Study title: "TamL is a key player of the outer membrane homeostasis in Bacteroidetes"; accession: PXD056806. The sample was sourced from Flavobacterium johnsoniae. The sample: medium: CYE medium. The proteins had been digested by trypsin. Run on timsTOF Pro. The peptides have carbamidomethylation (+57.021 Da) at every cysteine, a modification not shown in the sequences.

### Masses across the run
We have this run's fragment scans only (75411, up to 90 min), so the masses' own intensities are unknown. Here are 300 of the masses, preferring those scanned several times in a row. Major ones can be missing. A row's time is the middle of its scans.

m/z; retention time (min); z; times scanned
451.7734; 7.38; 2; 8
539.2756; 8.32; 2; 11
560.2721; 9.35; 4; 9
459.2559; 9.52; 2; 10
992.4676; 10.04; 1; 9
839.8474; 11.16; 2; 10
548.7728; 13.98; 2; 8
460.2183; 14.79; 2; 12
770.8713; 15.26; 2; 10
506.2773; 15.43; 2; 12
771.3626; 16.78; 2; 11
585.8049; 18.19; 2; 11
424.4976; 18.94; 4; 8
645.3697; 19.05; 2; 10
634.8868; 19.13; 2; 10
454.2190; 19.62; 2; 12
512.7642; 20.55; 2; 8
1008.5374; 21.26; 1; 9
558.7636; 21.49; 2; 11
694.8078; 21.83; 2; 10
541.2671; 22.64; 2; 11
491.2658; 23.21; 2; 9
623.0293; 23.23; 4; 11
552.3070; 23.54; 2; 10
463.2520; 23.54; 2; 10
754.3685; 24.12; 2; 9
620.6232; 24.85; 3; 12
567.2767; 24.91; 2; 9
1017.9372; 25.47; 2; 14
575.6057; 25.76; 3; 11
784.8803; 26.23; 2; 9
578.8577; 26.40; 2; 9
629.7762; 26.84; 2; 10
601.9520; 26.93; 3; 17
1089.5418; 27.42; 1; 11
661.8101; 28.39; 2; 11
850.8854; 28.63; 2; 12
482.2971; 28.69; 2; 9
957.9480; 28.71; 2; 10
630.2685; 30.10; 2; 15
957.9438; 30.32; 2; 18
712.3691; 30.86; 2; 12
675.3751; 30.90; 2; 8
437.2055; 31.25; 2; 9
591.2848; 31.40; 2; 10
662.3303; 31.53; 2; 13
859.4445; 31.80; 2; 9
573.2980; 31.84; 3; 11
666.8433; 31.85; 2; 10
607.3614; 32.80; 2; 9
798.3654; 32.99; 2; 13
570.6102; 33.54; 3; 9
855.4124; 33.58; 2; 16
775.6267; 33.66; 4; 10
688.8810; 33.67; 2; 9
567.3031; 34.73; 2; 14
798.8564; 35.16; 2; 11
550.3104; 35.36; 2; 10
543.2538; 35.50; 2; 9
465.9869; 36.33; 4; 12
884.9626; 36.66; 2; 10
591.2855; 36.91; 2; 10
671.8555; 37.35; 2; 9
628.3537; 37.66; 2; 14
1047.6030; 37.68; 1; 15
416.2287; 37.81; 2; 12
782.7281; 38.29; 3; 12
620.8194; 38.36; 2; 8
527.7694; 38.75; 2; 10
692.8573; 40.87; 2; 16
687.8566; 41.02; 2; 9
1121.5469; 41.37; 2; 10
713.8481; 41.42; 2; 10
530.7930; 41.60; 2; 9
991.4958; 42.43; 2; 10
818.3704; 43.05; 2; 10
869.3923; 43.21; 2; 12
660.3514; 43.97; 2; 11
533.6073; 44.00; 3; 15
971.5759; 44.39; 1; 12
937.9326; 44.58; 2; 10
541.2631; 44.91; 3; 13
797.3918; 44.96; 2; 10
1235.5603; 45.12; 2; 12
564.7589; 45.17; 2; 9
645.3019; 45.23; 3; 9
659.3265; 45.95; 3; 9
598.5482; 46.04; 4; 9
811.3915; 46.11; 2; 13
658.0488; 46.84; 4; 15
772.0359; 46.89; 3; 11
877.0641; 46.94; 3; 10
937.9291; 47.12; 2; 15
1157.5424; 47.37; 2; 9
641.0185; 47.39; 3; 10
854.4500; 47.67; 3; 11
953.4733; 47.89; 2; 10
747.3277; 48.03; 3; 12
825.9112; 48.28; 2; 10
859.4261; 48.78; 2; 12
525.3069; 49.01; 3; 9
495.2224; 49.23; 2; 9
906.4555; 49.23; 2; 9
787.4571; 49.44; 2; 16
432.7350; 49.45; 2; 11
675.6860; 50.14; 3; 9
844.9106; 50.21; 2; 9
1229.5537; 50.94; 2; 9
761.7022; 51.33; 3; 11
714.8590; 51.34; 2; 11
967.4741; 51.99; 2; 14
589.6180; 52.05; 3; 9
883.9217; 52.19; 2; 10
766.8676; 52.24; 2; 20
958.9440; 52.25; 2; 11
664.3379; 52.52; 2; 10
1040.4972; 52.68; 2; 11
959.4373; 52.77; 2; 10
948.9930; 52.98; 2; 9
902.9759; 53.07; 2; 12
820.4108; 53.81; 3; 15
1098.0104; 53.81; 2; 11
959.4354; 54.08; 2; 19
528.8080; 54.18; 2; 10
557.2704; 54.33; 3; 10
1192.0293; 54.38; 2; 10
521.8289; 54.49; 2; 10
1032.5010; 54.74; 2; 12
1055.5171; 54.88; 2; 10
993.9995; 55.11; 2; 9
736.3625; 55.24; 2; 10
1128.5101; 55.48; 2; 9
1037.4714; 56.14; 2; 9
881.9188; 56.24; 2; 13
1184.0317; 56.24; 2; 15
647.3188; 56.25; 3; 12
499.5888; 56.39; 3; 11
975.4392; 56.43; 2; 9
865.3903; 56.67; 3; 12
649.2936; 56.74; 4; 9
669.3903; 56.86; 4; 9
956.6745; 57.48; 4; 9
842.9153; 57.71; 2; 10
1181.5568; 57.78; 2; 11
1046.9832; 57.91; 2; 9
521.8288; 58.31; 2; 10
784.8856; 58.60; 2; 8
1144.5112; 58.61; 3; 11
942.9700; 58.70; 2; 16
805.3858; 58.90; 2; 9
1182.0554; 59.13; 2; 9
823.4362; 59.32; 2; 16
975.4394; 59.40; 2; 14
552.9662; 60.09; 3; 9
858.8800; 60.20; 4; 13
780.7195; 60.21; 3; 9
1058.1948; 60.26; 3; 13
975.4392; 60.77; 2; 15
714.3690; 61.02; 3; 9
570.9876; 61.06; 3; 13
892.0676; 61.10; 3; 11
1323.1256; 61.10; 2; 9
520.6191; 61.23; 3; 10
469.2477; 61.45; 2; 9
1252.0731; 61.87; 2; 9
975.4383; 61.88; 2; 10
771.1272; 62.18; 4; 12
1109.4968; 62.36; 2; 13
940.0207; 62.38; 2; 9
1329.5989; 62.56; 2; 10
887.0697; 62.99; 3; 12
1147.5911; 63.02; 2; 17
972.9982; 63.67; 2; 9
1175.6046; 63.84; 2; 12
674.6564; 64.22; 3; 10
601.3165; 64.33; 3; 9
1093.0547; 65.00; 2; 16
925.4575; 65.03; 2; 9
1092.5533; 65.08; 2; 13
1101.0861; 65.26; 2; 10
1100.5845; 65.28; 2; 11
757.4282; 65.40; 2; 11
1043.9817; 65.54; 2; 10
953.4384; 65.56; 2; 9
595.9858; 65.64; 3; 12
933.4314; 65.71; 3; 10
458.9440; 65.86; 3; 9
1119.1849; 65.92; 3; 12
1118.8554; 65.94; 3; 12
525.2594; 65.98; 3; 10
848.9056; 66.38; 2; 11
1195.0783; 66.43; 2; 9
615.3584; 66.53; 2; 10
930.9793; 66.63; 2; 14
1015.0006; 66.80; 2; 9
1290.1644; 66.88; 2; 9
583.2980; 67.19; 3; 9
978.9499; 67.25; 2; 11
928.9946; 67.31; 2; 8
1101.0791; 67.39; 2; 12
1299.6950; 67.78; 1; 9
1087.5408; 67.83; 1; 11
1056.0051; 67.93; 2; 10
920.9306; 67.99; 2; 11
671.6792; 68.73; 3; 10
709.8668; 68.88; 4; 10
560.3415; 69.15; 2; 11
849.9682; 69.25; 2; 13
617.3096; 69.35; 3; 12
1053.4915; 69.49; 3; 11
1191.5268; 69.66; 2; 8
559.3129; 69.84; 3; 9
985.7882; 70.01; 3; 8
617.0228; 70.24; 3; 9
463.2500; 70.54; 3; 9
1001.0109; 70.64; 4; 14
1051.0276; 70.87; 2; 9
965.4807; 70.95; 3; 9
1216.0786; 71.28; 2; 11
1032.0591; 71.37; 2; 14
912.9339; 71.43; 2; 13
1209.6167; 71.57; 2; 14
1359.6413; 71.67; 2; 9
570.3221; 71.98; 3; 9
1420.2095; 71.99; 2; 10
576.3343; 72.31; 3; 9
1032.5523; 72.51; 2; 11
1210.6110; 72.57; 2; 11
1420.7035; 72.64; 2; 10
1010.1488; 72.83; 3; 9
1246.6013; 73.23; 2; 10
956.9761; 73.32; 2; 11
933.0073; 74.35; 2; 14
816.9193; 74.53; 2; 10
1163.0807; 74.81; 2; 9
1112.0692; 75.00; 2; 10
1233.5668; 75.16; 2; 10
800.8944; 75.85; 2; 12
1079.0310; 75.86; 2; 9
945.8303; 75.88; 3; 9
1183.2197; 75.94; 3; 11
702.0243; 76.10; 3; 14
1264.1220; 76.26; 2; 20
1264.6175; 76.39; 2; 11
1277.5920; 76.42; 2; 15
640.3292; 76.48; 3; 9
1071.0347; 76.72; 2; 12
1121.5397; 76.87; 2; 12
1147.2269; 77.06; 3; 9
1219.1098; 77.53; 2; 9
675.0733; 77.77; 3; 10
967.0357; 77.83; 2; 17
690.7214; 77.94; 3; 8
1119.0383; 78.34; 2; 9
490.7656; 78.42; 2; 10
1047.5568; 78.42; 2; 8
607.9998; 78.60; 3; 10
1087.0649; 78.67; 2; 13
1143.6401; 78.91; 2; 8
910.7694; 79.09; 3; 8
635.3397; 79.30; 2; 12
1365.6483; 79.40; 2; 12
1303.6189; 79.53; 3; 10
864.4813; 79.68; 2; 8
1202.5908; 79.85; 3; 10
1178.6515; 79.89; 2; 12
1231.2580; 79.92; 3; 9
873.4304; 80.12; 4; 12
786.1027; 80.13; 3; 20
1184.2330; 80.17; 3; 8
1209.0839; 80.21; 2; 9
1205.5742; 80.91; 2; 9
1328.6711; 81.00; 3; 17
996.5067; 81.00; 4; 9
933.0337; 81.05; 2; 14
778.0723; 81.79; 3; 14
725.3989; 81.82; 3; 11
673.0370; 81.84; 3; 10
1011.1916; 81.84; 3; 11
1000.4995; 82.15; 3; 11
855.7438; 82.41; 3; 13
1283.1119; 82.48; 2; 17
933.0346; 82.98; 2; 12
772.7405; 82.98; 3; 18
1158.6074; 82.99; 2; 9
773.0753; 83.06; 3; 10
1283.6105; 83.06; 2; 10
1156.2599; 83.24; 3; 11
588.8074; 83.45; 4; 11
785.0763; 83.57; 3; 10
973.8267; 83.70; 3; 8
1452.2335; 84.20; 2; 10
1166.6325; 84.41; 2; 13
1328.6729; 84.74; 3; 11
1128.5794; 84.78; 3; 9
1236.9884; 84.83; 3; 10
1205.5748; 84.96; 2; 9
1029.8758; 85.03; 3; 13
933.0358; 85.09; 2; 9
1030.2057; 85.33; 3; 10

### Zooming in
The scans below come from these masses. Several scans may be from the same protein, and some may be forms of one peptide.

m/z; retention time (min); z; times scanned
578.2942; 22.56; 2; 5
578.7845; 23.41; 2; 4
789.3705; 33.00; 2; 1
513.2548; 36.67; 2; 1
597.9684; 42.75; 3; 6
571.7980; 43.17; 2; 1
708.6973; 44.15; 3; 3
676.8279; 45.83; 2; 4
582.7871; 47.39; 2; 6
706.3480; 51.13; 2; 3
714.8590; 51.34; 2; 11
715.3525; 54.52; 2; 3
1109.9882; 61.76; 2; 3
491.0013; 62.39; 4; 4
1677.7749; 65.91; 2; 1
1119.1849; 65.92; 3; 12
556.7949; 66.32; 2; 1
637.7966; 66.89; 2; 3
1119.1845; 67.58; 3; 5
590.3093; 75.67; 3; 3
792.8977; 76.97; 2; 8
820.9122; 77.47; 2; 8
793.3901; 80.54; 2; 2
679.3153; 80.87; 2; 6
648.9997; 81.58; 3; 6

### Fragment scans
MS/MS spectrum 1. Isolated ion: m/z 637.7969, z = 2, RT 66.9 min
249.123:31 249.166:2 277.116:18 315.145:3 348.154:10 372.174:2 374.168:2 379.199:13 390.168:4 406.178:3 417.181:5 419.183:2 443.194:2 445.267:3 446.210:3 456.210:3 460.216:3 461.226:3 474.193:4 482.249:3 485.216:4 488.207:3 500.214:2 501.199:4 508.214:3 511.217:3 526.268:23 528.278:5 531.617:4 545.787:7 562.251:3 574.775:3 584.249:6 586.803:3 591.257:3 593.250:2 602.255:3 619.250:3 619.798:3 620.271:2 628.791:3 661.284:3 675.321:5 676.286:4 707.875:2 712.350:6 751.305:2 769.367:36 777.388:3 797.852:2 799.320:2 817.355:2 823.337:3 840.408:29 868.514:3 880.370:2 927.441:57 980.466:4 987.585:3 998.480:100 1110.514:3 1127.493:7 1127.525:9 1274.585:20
Potential peptides:
- FEASAGWFMTK	99%
Protein: Porin (Fjoh_1779, A5FJ03)
Fragment annotation:
998.480 → y9
927.441 → y8
769.367 → y6
249.123 → a2
840.408 → y7
526.268 → y4
1274.585 → p
277.116 → b2
379.199 → y3
348.154 → b3
1127.525 → y10
712.350 → y5
417.181 → b4-H2O
980.466 → y9-H2O
488.207 → b5-H2O
1110.514 → y10-NH3
315.145 → internal AGW
628.791 → p-H2O++

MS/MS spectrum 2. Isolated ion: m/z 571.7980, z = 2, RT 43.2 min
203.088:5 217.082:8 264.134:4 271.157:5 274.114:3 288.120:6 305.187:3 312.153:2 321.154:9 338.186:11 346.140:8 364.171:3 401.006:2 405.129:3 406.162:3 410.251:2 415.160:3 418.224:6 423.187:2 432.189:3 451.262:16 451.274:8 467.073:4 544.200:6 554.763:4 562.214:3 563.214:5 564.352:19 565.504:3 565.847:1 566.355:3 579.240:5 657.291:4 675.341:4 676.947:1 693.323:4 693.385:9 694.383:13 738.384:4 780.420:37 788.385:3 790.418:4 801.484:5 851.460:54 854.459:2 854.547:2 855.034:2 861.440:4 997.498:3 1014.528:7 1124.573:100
Potential peptides:
- QYASELIYR	99%
Protein: Porin (Fjoh_1779, A5FJ03)
Fragment annotation:
851.460 → y7
780.420 → y6
564.352 → y4
451.262 → y3
338.186 → y2
321.154 → y2-NH3
693.385 → y5
346.140 → b3-NH3
217.082 → internal SE
1014.528 → y8
288.120 → internal ASE
579.240 → b5
264.134 → a2
788.385 → b7-NH3
997.498 → y8-NH3
274.114 → b2-H2O
432.189 → b4-H2O
562.214 → b5-NH3

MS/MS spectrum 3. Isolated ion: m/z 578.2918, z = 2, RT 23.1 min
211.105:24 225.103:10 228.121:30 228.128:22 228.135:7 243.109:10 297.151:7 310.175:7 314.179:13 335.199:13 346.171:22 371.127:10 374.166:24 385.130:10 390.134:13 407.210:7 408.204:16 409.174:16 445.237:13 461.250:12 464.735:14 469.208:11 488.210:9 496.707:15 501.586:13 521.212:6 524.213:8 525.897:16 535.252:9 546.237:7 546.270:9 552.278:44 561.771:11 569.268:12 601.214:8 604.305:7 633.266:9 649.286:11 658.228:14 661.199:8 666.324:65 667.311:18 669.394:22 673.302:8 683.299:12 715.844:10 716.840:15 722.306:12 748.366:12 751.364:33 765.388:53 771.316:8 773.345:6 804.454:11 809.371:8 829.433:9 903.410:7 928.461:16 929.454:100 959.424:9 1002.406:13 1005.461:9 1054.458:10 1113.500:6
Potential peptides:
- LNYVNQNYK	99%
Protein: Porin (Fjoh_1779, A5FJ03)
Fragment annotation:
666.324 → y5
765.388 → y6
552.278 → y4
211.105 → b2-NH3
374.166 → b3-NH3
928.461 → y7
464.735 → y7++
748.366 → y6-NH3
649.286 → y5-NH3
535.252 → y4-NH3
604.305 → b5
310.175 → y2
228.135 → b2

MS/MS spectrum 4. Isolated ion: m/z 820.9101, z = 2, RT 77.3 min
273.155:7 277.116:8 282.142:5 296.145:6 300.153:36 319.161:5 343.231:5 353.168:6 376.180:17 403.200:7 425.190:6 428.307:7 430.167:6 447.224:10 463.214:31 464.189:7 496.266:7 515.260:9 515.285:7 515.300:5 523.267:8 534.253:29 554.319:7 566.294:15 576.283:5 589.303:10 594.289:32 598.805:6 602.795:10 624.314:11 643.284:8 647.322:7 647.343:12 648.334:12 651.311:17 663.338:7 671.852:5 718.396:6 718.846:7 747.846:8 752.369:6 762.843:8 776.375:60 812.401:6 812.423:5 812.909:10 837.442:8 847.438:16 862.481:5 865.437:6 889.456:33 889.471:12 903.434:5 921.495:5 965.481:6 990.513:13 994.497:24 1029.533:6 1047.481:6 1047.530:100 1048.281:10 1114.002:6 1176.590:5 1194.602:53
Potential peptides:
- GLEFFGTIELASGGDK	99%
Protein: Porin (Fjoh_1779, A5FJ03)
Fragment annotation:
1047.530 → y11
776.375 → y8
1194.602 → y12
300.153 → b3
889.456 → y9
594.289 → b5
463.214 → y5
534.253 → y6
994.497 → b9
651.311 → b6
376.180 → y4
847.438 → b8-H2O
566.294 → a5
990.513 → y10
647.343 → y7
447.224 → b4
812.909 → p-NH3++ M+1
515.260 → y11-H2O++
277.116 → internal EF
865.437 → b8
812.401 → p-NH3++
1029.533 → y11-H2O
752.369 → b7
319.161 → y3
282.142 → b3-H2O
1176.590 → y12-H2O
576.283 → b5-H2O

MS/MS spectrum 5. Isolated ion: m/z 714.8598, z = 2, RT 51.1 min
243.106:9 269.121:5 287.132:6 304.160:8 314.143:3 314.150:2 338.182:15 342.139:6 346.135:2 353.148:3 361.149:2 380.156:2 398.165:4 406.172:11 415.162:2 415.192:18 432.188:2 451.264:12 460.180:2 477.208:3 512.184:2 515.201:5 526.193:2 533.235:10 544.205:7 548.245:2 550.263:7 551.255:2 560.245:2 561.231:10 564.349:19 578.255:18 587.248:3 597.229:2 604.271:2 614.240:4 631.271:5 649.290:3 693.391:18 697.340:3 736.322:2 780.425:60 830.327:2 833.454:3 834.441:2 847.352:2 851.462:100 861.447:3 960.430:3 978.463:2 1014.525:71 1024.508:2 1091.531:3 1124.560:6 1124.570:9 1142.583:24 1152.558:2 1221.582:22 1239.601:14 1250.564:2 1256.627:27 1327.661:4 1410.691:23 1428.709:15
Against scan 2, the neutral mass is about 286.12 Da heavier. Shared peaks include scan 2's y2, y3, y4, y5, y6, y7 and y8.
Potential peptides:
- TANQYASELIYR	99%
Protein: Porin (Fjoh_1779, A5FJ03)
Fragment annotation:
851.462 → y7
1014.525 → y8
780.425 → y6
1256.627 → y10
1142.583 → y9
564.349 → y4
415.192 → b4
693.391 → y5
578.255 → b5
338.182 → y2
1428.709 → p
1239.601 → y10-NH3
451.264 → y3
406.172 → internal NQY
561.231 → b5-NH3
1124.570 → y9-H2O
243.106 → internal NQ
550.263 → a5
287.132 → b3
269.121 → b3-H2O
398.165 → b4-NH3
1327.661 → y11
477.208 → internal ANQY
1091.531 → b10
649.290 → b6
960.430 → b9-H2O
314.143 → internal ANQ
833.454 → y7-H2O
736.322 → b7
560.245 → b5-H2O
834.441 → y7-NH3
978.463 → b9
847.352 → b8-H2O

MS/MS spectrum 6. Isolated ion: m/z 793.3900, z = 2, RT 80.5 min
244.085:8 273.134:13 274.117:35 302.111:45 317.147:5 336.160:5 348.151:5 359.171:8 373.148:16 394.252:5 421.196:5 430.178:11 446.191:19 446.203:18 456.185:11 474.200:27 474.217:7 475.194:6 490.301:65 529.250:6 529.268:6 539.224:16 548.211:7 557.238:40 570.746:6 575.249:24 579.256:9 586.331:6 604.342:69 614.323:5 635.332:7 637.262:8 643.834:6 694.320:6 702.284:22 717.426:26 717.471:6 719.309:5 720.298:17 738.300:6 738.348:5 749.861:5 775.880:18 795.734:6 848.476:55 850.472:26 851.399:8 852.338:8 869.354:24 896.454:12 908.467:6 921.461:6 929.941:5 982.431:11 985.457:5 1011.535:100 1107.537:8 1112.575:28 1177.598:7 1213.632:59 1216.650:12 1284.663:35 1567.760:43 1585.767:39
Potential peptides:
- N[+0.9840]WATTYMINPFVK	99%
Protein: Porin (Fjoh_1779, A5FJ03)
Fragment annotation:
1011.535 → y8
604.342 → y5
490.301 → y4
1213.632 → y10
848.476 → y7
302.111 → b2
557.238 → b5-H2O
1585.767 → p
274.117 → a2
1284.663 → y11
1112.575 → y9
474.200 → b4
717.426 → y6
575.249 → b5
869.354 → b7
446.203 → a4
720.298 → b6-H2O
373.148 → b3
982.431 → b8
456.185 → b4-H2O
359.171 → internal WAT
852.338 → b7-NH3
738.300 → b6

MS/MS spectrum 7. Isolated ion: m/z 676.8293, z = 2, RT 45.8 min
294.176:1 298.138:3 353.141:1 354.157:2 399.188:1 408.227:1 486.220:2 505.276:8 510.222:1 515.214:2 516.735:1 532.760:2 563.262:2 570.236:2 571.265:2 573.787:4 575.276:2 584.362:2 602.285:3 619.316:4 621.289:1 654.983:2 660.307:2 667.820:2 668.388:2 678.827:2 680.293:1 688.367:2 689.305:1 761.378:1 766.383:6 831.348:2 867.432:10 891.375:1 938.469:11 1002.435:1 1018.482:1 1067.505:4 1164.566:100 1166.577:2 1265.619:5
Potential peptides:
- STPEATFNPNFK	99%
Protein: Porin (Fjoh_1779, A5FJ03)
Fragment annotation:
1164.566 → y10
938.469 → y8
867.432 → y7
505.276 → y4
766.383 → y6
1265.619 → y11
619.316 → y5
1067.505 → y9
573.787 → y10-H2O++
602.285 → y5-NH3
298.138 → internal PEA
486.220 → b5
831.348 → b8-NH3
667.820 → p-H2O++
294.176 → y2
399.188 → internal TPEA
408.227 → y3

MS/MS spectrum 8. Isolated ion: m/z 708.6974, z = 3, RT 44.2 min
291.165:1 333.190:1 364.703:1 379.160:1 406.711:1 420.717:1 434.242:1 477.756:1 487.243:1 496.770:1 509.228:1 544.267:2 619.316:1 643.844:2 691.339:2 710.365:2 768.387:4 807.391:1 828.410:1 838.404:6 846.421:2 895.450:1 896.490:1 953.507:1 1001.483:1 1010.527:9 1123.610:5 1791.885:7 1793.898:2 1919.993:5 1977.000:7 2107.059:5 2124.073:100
Potential peptides:
- FGKTEQFYLGGKYNTVSGK	99%
Protein: Porin (Fjoh_1779, A5FJ03)
Fragment annotation:
2124.073 → p
1010.527 → y10
1977.000 → y18
1791.885 → y16
838.404 → b7
1123.610 → y11
1919.993 → y17
768.387 → y7
691.339 → b6
643.844 → y12++
379.160 → internal YNT
896.490 → y8
333.190 → b3
434.242 → b4
291.165 → y3
1001.483 → b8
953.507 → y9
496.770 → y10-H2O++

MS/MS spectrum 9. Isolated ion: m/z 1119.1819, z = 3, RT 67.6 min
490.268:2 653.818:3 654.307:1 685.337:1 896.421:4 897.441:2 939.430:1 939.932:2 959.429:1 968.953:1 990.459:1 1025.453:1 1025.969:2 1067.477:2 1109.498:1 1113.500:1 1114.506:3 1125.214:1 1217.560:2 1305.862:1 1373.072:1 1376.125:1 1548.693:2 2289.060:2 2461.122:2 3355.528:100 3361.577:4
Potential peptides:
- LNYVN[+0.9840]QNYKDYSQFVGDPAAGNPNNFYGGK	60%
- LNYVNQN[+0.9840]YKDYSQFVGDPAAGNPNNFYGGK	5%
- LNYVNQNYKDYSQ[+0.9840]FVGDPAAGNPNNFYGGK	5%
- LN[+0.9840]YVNQNYKDYSQFVGDPAAGNPNNFYGGK	5%
Protein: Porin (Fjoh_1779, A5FJ03), if the peptide is right
Fragment annotation (first sequence):
3355.528 → p
896.421 → y8
653.818 → y13++
2289.060 → b20
939.932 → b15++ M+1
490.268 → b4
1067.477 → y10
685.337 → y6
939.430 → b15++
959.429 → b16-NH3++
1025.453 → b17++
1113.500 → p-NH3+++
1109.498 → b19++
1376.125 → y25++

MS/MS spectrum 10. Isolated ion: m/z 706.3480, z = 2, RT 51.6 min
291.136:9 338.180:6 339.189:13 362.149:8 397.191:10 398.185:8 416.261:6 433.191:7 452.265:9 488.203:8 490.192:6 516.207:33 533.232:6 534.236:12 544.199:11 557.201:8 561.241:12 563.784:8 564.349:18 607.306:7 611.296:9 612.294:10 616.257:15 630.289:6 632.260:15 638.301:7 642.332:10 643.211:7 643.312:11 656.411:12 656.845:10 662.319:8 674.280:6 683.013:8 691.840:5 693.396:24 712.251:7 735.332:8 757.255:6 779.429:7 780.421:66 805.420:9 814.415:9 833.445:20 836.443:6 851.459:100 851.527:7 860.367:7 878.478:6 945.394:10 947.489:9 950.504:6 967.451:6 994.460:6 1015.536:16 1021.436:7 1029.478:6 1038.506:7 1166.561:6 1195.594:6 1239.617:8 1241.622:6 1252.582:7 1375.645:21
Potential peptides:
- TAN[-17.0265]QYASELIYR	45%
- TANQ[-17.0265]YASELIYR	25%
Protein: Porin (Fjoh_1779, A5FJ03), if the peptide is right
Fragment annotation (first sequence):
851.459 → y7
780.421 → y6
693.396 → y5
833.445 → y7-H2O
564.349 → y4
632.260 → b6
561.241 → b5
544.199 → b5-NH3
611.296 → y10-H2O++
1239.617 → y10
338.180 → y2
533.232 → a5

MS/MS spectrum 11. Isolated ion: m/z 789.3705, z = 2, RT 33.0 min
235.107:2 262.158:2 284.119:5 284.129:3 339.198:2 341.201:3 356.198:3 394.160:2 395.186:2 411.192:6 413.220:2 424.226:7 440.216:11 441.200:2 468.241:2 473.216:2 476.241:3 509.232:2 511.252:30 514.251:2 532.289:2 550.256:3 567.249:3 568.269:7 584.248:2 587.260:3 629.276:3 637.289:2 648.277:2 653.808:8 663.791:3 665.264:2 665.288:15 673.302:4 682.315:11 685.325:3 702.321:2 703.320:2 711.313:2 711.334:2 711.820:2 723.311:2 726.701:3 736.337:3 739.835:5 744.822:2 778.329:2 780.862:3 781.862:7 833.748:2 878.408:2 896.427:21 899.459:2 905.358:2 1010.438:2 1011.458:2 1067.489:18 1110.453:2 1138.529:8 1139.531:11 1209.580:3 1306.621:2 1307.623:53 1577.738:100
Potential peptides:
- VGDPAAGNPNNFYGGK	99%
Protein: Porin (Fjoh_1779, A5FJ03)
Fragment annotation:
1577.738 → p
511.252 → b6
896.427 → y8
1067.489 → y10
665.288 → b8-NH3
682.315 → b8
1139.531 → y11 M+1
440.216 → b5
1138.529 → y11
653.808 → y13++
424.226 → y4
568.269 → b7
739.835 → y15++
685.325 → y6
780.862 → p-NH3++
1209.580 → y12
550.256 → b7-H2O
473.216 → internal PNNF
1306.621 → y13
711.334 → y14++
702.321 → y14-H2O++

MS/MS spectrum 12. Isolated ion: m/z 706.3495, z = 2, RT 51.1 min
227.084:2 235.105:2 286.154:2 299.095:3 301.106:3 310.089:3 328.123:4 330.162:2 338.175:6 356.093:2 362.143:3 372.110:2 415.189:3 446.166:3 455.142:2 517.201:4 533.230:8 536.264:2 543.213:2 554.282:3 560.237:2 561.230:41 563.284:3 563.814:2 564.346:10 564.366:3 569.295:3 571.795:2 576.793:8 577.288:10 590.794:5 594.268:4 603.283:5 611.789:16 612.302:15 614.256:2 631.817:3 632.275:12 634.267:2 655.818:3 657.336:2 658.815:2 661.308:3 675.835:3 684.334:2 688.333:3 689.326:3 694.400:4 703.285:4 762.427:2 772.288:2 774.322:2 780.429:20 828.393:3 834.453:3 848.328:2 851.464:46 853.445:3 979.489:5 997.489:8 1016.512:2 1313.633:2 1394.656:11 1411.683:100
Potential peptides: no confident match

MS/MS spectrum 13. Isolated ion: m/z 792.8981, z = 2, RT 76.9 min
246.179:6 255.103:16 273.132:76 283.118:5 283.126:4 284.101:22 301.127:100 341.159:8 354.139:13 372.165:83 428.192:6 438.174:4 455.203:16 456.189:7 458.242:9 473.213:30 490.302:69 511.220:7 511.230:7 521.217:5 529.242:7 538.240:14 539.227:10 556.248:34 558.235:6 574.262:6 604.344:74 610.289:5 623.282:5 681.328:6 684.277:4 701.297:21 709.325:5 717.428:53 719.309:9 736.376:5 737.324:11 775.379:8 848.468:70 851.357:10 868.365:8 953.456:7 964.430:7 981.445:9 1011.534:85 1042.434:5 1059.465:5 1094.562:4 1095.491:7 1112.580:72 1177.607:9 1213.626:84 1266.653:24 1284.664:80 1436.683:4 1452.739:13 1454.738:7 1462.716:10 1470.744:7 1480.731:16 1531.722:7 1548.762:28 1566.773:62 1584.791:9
Against scan 6, the neutral mass is about 0.98 Da lighter. Shared peaks include scan 6's y4, y5, y6, y7, y8, y9, y10 and y11. Shifted by that mass: scan 6's b2 to 301.127, b3 to 372.165, b4 to 473.213, b5 to 574.262, b6 to 737.324.
Potential peptides:
- NWATTYMINPFVK	99%
Protein: Porin (Fjoh_1779, A5FJ03)
Fragment annotation:
301.127 → b2
1011.534 → y8
1213.626 → y10
372.165 → b3
1284.664 → y11
273.132 → a2
604.344 → y5
1112.580 → y9
848.468 → y7
490.302 → y4
717.428 → y6
556.248 → b5-H2O
473.213 → b4
1266.653 → y11-H2O
284.101 → b2-NH3
455.203 → b4-H2O
1452.739 → y12-H2O
737.324 → b6
719.309 → b6-H2O
981.445 → b8
1584.791 → p
458.242 → internal NPFV
868.365 → b7
456.189 → b4-NH3
1470.744 → y12
953.456 → a8
1095.491 → b9
964.430 → b8-NH3
246.179 → y2
574.262 → b5
709.325 → a6
283.118 → b2-H2O
1094.562 → y9-H2O

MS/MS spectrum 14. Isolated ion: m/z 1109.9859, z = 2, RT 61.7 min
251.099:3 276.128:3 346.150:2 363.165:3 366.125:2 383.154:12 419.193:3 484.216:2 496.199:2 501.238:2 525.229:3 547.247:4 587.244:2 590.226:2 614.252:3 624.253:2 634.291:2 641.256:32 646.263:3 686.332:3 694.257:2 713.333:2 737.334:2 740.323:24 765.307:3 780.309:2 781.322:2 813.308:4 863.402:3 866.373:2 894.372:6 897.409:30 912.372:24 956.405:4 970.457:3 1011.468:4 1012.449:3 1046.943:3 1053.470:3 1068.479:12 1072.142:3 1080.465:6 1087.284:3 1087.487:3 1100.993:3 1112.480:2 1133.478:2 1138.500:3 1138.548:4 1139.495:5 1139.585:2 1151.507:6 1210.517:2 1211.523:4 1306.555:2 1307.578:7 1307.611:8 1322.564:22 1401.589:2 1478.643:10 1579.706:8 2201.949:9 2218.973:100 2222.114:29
Potential peptides: unidentified

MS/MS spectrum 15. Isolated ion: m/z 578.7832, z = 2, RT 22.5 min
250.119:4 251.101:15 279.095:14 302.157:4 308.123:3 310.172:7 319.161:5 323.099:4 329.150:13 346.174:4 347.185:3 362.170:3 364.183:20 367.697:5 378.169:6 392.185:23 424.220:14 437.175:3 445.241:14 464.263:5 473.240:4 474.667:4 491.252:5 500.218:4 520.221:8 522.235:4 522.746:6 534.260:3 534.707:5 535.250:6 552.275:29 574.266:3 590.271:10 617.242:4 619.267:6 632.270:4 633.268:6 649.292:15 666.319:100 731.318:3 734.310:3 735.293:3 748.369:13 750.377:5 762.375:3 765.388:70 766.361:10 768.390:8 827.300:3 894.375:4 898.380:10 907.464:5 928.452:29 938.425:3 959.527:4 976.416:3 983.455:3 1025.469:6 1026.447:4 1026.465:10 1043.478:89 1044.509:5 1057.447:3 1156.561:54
Relative to scan 3, this peptide measures about 0.98 Da heavier. Shared peaks include scan 3's y2, y4, y5, y6 and y7.
Potential peptides:
- LN[+0.9840]YVNQNYK	99%
Protein: Porin (Fjoh_1779, A5FJ03)
Fragment annotation:
666.319 → y5
1043.478 → y8
765.388 → y6
1156.561 → p
552.275 → y4
928.452 → y7
392.185 → b3
364.183 → a3
649.292 → y5-NH3
424.220 → y3
748.369 → y6-NH3
310.172 → y2
378.169 → internal N[+0.9840]YV
535.250 → y4-NH3
491.252 → b4
473.240 → b4-H2O
522.235 → y8++
1026.447 → y8-NH3

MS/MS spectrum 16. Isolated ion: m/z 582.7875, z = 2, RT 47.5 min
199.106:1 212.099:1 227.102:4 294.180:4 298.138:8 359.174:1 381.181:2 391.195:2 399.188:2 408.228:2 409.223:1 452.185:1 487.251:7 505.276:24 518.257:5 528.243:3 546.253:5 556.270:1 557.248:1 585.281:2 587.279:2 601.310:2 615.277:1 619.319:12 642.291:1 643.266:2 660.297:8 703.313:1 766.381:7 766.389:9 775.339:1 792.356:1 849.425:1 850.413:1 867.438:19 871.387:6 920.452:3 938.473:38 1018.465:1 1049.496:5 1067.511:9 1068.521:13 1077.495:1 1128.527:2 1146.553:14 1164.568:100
Relative to scan 7, this peptide measures about 188.08 Da lighter. The peaks in common include scan 7's y2, y3, y4, y5, y6, y7, y8 and y9. Moved by the same mass: scan 7's b5 to 298.138 (b3 here).
Potential peptides:
- PEATFNPNFK	99%
Protein: Porin (Fjoh_1779, A5FJ03)
Fragment annotation:
1164.568 → p
938.473 → y8
505.276 → y4
867.438 → y7
619.319 → y5
766.389 → y6
1067.511 → y9
298.138 → b3
660.297 → b6
871.387 → b8
1049.496 → y9-H2O
546.253 → b5
518.257 → a5
294.180 → y2
227.102 → b2
920.452 → y8-H2O
528.243 → b5-H2O
643.266 → b6-NH3
408.228 → y3
391.195 → y3-NH3
381.181 → b4-H2O
399.188 → b4
849.425 → y7-H2O
1018.465 → b9
199.106 → a2
642.291 → b6-H2O
850.413 → y7-NH3
359.174 → internal FNP

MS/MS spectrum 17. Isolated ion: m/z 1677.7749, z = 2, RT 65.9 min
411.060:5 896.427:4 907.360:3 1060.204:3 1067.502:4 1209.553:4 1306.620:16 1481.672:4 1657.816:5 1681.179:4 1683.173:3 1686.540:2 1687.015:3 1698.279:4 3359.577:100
Relative to scan 11, this peptide measures about 1776.81 Da heavier. Shared peaks include scan 11's y8, y10 and y13.
Potential peptides:
- LNYVNQNYKDYSQFVGDPAAGNPNNFYGGK	60%
Protein: Porin (Fjoh_1779, A5FJ03), if the peptide is right
Fragment annotation:
1306.620 → y13
1067.502 → y10
896.427 → y8
1209.553 → y12

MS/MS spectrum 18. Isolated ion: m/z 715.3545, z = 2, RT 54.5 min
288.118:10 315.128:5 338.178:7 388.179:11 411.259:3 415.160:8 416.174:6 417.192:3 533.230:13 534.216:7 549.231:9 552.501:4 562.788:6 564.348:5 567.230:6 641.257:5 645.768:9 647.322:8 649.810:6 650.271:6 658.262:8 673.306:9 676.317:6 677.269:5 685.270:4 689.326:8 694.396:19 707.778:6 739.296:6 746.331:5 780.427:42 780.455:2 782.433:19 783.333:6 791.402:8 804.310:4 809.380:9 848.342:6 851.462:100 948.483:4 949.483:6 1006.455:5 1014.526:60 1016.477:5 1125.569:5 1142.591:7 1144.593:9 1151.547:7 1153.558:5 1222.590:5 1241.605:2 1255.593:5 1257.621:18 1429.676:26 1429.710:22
Compared with scan 5, this peptide measures about 0.99 Da heavier. Shared peaks include scan 5's y2, y4, y6, y7, y8 and y9. Shifted by that mass: that scan's b3 to 288.118, b4 to 416.174, b6 to 650.271, y10 to 1257.621.
Potential peptides:
- TAN[+0.9840]QYASELIYR	98%
Protein: Porin (Fjoh_1779, A5FJ03)
Fragment annotation:
851.462 → y7
1014.526 → y8
780.427 → y6
1257.621 → y10
388.179 → a4
288.118 → b3
338.178 → y2
1142.591 → y9
416.174 → b4
650.271 → b6
848.342 → b8-H2O
562.788 → y9-H2O++
564.348 → y4
1255.593 → b11
315.128 → internal AN[+0.9840]Q
1125.569 → y9-NH3

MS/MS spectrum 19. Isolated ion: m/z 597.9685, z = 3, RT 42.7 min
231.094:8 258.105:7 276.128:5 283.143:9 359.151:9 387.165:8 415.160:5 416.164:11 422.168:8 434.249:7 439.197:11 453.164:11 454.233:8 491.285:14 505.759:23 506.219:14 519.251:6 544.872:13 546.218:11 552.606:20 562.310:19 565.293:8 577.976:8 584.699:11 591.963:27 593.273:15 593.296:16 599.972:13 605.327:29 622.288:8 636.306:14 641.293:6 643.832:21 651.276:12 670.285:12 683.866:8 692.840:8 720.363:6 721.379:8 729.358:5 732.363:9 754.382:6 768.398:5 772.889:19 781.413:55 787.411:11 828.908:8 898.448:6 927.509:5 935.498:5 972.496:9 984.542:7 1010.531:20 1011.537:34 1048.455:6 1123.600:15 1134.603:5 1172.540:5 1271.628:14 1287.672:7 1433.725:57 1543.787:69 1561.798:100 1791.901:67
Against scan 8, this peptide measures about 332.19 Da lighter. The peaks in common include scan 8's y7, y10, y11 and y12++. Moved by the same mass: that scan's b6 to 359.151 (b3 here), b7 to 506.219 (b4 here).
Potential peptides:
- TEQFYLGGKYNTVSGK	99%
Protein: Porin (Fjoh_1779, A5FJ03)
Fragment annotation:
1561.798 → y14
1543.787 → y14-H2O
1433.725 → y13
781.413 → y14++
605.327 → y6
591.963 → p-H2O+++
505.759 → y10++
643.832 → y12++
1010.531 → y10
772.889 → y14-NH3++
562.310 → y11++
1123.600 → y11
506.219 → b4
491.285 → y5
651.276 → b5-H2O
439.197 → internal QFY
359.151 → b3
692.840 → b12-H2O++
231.094 → b2
258.105 → internal EQ
935.498 → y9-H2O
768.398 → y7

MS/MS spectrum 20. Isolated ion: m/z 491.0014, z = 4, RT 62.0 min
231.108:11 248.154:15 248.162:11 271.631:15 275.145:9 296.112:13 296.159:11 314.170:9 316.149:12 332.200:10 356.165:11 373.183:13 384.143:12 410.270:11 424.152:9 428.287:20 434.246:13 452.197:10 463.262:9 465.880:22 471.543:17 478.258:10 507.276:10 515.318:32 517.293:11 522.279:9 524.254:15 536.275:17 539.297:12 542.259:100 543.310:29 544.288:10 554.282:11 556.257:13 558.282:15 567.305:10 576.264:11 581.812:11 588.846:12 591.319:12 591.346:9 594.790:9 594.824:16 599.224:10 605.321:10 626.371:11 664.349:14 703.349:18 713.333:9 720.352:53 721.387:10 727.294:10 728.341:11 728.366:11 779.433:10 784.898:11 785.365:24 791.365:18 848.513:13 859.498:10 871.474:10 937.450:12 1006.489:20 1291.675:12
Potential peptides:
- KVTVDKFEASAGWFM[+15.9949]TK	90%
Protein: Porin (Fjoh_1779, A5FJ03)
Fragment annotation:
542.259 → y4
515.318 → a5
543.310 → b5
785.365 → y6
428.287 → b4
271.631 → y4++
524.254 → y4-H2O
316.149 → internal TVD
248.162 → y2
410.270 → b4-H2O
728.341 → y5
356.165 → y5-NH3++
544.288 → b10-H2O++

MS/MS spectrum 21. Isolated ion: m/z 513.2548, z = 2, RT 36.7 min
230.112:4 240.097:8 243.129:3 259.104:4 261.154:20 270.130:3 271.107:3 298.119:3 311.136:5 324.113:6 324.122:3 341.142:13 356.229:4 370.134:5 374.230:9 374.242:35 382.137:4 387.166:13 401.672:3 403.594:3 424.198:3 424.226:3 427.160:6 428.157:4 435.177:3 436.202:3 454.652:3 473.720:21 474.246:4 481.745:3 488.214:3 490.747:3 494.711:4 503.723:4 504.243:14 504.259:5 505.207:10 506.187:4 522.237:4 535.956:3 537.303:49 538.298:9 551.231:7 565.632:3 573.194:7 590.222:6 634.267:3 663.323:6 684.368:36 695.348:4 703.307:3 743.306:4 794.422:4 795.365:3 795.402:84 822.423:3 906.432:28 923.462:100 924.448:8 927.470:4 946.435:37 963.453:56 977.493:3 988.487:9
Potential peptides:
- TEQ[-17.0265]FYLGGK	35%
Protein: Porin (Fjoh_1779, A5FJ03), if the peptide is right
Fragment annotation:
795.402 → y7
537.303 → y5
684.368 → y6
374.242 → y4
906.432 → y8-H2O
261.154 → y3
504.243 → p-H2O++
924.448 → y8
356.229 → y4-H2O
424.226 → internal FYL
324.122 → b3-H2O

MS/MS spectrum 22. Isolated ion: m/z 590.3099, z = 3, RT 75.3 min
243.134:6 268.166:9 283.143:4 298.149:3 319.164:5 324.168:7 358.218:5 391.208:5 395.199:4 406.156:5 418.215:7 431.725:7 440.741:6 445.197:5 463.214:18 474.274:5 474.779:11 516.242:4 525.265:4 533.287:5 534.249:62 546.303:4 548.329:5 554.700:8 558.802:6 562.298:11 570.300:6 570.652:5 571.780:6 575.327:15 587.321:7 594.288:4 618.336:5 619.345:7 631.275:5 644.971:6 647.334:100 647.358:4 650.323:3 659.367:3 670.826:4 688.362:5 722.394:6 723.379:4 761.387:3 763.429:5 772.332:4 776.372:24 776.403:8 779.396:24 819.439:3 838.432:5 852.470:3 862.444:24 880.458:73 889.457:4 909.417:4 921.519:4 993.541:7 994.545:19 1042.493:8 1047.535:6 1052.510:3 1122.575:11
Compared with scan 4, this peptide measures about 128.10 Da heavier. Recurring here: that scan's y3, y5, y6, y7, y8, y9 and y11. Shifted by that mass: scan 4's b4 to 575.327 (b5 here), b5 to 722.394 (b6 here), b6 to 779.396 (b7 here), b7 to 880.458 (b8 here), b8 to 993.541 (b9 here).
Potential peptides:
- KGLEFFGTIELASGGDK	99%
Protein: Porin (Fjoh_1779, A5FJ03)
Fragment annotation:
647.334 → y7
880.458 → b8
534.249 → y6
776.372 → y8
862.444 → b8-H2O
779.396 → b7
463.214 → y5
575.327 → b5
1122.575 → b10
993.541 → b9
324.168 → y7++
431.725 → b8-H2O++
1047.535 → y11
722.394 → b6
243.134 → internal LE
445.197 → y5-H2O
688.362 → b13-H2O++
319.164 → y3
618.336 → b11++
516.242 → y6-H2O
889.457 → y9
761.387 → b7-H2O

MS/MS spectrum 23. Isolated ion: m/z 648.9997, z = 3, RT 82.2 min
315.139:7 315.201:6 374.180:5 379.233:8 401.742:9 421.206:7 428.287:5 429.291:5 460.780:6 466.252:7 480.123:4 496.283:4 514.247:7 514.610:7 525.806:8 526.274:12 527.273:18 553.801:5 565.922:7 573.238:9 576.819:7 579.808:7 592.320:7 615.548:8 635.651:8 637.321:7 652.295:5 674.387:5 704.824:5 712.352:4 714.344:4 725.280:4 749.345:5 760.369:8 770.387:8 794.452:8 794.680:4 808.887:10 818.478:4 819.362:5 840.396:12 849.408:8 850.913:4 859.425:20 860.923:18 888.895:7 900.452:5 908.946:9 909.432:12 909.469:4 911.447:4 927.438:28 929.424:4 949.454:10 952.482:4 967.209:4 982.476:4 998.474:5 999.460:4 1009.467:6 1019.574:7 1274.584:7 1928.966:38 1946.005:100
Compared with scan 1, this peptide measures about 670.40 Da heavier. The peaks in common include scan 1's y4, y5, y7, y8 and y9.
Potential peptides:
- KVTVDKFEASAGWFMTK	99%
Protein: Porin (Fjoh_1779, A5FJ03)
Fragment annotation:
927.438 → y8
859.425 → y15++
909.432 → y8-H2O
526.274 → y4
840.396 → y7
808.887 → y14++
908.946 → y16++
849.408 → b15++
579.808 → b11-H2O++
1274.584 → y11
900.452 → y16-NH3++
428.287 → b4
998.474 → y9
712.352 → y5
850.913 → y15-NH3++
818.478 → b7

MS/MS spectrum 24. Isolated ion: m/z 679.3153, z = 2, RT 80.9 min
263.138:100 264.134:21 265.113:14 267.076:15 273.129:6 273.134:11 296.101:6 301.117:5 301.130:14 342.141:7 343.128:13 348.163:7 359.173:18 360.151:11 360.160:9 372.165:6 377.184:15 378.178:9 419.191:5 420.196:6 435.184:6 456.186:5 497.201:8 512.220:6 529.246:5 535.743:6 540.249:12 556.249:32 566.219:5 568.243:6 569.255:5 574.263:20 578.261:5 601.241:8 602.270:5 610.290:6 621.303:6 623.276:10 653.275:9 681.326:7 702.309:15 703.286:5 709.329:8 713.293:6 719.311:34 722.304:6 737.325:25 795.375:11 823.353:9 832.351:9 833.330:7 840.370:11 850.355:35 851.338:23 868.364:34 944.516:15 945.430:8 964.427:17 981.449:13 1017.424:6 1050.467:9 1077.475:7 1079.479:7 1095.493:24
Compared with scan 13, this peptide measures about 227.17 Da lighter. Recurring here: scan 13's b2, b3, b5, b6, b7, b8 and b9. Shifted by that mass: that scan's y4 to 263.138 (y2 here), y5 to 377.184 (y3 here), y7 to 621.303 (y5 here).
Potential peptides:
- NWATTYMINPF	99%
Protein: Porin (Fjoh_1779, A5FJ03)
Fragment annotation:
263.138 → y2
850.355 → b7-H2O
719.311 → b6-H2O
868.364 → b7
556.249 → b5-H2O
737.325 → b6
1095.493 → b9
851.338 → b7-NH3
574.263 → b5
359.173 → y3-H2O
964.427 → b8-NH3
377.184 → y3
301.130 → b2
981.449 → b8
840.370 → a7
273.134 → a2
360.160 → y3-NH3
709.329 → a6
1077.475 → b9-H2O
372.165 → b3
621.303 → y5
456.186 → b4-NH3

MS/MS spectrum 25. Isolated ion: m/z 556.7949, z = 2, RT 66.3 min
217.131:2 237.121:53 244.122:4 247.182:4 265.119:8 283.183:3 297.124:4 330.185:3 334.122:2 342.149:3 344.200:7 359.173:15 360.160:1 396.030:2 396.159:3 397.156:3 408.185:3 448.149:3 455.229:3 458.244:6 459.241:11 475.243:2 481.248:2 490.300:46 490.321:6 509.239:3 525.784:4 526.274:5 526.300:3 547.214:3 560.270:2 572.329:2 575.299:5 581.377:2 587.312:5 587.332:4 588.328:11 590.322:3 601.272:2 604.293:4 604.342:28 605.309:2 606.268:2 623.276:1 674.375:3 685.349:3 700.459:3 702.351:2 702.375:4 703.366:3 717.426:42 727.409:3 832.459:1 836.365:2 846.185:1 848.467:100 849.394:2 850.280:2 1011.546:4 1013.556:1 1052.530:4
Relative to scan 13, the neutral mass is about 472.21 Da lighter. Shared peaks include scan 13's y4, y5, y6 and y7. Moved by the same mass: scan 13's b6 to 265.119 (b2 here), b7 to 396.159 (b3 here), b8 to 509.239 (b4 here), b9 to 623.276 (b5 here).
Potential peptides:
- TYMINPFVK	99%
Protein: Porin (Fjoh_1779, A5FJ03)
Fragment annotation:
848.467 → y7
237.121 → a2
490.300 → y4
717.426 → y6
604.342 → y5
359.173 → internal MIN
265.119 → b2
587.312 → y5-NH3
509.239 → b4
396.159 → b3
849.394 → b7-H2O
481.248 → a4
623.276 → b5

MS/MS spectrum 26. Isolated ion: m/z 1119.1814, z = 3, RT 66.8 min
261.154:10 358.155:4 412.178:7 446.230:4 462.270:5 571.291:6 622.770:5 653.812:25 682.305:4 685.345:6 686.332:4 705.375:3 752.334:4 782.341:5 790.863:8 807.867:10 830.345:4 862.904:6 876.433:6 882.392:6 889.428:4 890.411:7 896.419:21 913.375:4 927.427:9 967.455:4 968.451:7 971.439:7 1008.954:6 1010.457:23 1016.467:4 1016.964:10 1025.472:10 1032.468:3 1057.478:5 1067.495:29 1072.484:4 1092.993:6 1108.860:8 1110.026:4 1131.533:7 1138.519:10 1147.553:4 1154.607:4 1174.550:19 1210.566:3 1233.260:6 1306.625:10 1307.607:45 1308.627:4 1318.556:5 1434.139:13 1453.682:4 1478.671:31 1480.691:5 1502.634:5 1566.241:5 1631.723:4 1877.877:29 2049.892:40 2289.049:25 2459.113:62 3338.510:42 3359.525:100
Potential peptides:
- LN[+0.9840]YVNQNYKDYSQFVGDPAAGNPNNFYGGK	35%
- LNYVN[+0.9840]QNYKDYSQFVGDPAAGNPNNFYGGK	15%
- LNYVNQN[+0.9840]YKDYSQFVGDPAAGNPNNFYGGK	15%
- LNYVNQ[+0.9840]NYKDYSQFVGDPAAGNPNNFYGGK	10%
Protein: Porin (Fjoh_1779, A5FJ03), if the peptide is right
Fragment annotation (first sequence):
2049.892 → b17
1478.671 → y15
1877.877 → b15
1067.495 → y10
653.812 → y13++
2289.049 → b20
1010.457 → b8
896.419 → y8
807.867 → b13-NH3++
1025.472 → b17++
1306.625 → y13
1138.519 → y11
261.154 → y3
1016.964 → b17-NH3++
862.904 → y17++
571.291 → y5
782.341 → y7-NH3
752.334 → b12++
1016.467 → b17-H2O++
1631.723 → b13

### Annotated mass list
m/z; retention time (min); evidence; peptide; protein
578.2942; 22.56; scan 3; LNYVNQNYK; Porin (A5FJ03)
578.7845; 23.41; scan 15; LN[+0.9840]YVNQNYK; Porin (A5FJ03)
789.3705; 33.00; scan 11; VGDPAAGNPNNFYGGK; Porin (A5FJ03)
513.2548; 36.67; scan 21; TEQ[-17.0265]FYLGGK (only a guess); Porin (A5FJ03), if the peptide is right
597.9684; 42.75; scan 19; TEQFYLGGKYNTVSGK; Porin (A5FJ03)
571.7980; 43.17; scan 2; QYASELIYR; Porin (A5FJ03)
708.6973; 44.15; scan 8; FGKTEQFYLGGKYNTVSGK; Porin (A5FJ03)
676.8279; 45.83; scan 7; STPEATFNPNFK; Porin (A5FJ03)
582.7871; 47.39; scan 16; PEATFNPNFK; Porin (A5FJ03)
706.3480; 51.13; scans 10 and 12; TAN[-17.0265]QYASELIYR (only a guess); Porin (A5FJ03), if the peptide is right
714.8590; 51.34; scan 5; TANQYASELIYR; Porin (A5FJ03)
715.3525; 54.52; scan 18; TAN[+0.9840]QYASELIYR; Porin (A5FJ03)
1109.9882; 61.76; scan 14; no label; -
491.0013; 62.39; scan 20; KVTVDKFEASAGWFM[+15.9949]TK; Porin (A5FJ03)
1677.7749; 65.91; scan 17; LNYVNQNYKDYSQFVGDPAAGNPNNFYGGK (uncertain); Porin (A5FJ03), if the peptide is right
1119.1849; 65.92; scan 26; LN[+0.9840]YVNQNYKDYSQFVGDPAAGNPNNFYGGK (only a guess); Porin (A5FJ03), if the peptide is right
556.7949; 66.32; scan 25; TYMINPFVK; Porin (A5FJ03)
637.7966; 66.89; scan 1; FEASAGWFMTK; Porin (A5FJ03)
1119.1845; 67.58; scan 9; LNYVN[+0.9840]QNYKDYSQFVGDPAAGNPNNFYGGK (uncertain); Porin (A5FJ03), if the peptide is right
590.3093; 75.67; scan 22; KGLEFFGTIELASGGDK; Porin (A5FJ03)
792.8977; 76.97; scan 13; NWATTYMINPFVK; Porin (A5FJ03)
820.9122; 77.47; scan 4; GLEFFGTIELASGGDK; Porin (A5FJ03)
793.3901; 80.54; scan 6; N[+0.9840]WATTYMINPFVK; Porin (A5FJ03)
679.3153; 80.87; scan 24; NWATTYMINPF; Porin (A5FJ03)
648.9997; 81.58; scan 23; KVTVDKFEASAGWFMTK; Porin (A5FJ03)

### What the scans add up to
- Scans 1, 2, 3, 4, 5, 6, 7, 8, 11, 13, 15, 16, 18, 19, 20, 22, 23, 24 and 25: 15 peptides of Porin (Fjoh_1779, A5FJ03). These scans cover residues 332-356, 358-374, 382-412, 420-436, 442-450 and 456-471 of its 483 residues. Scans 9, 10, 17, 21 and 26 may belong here too.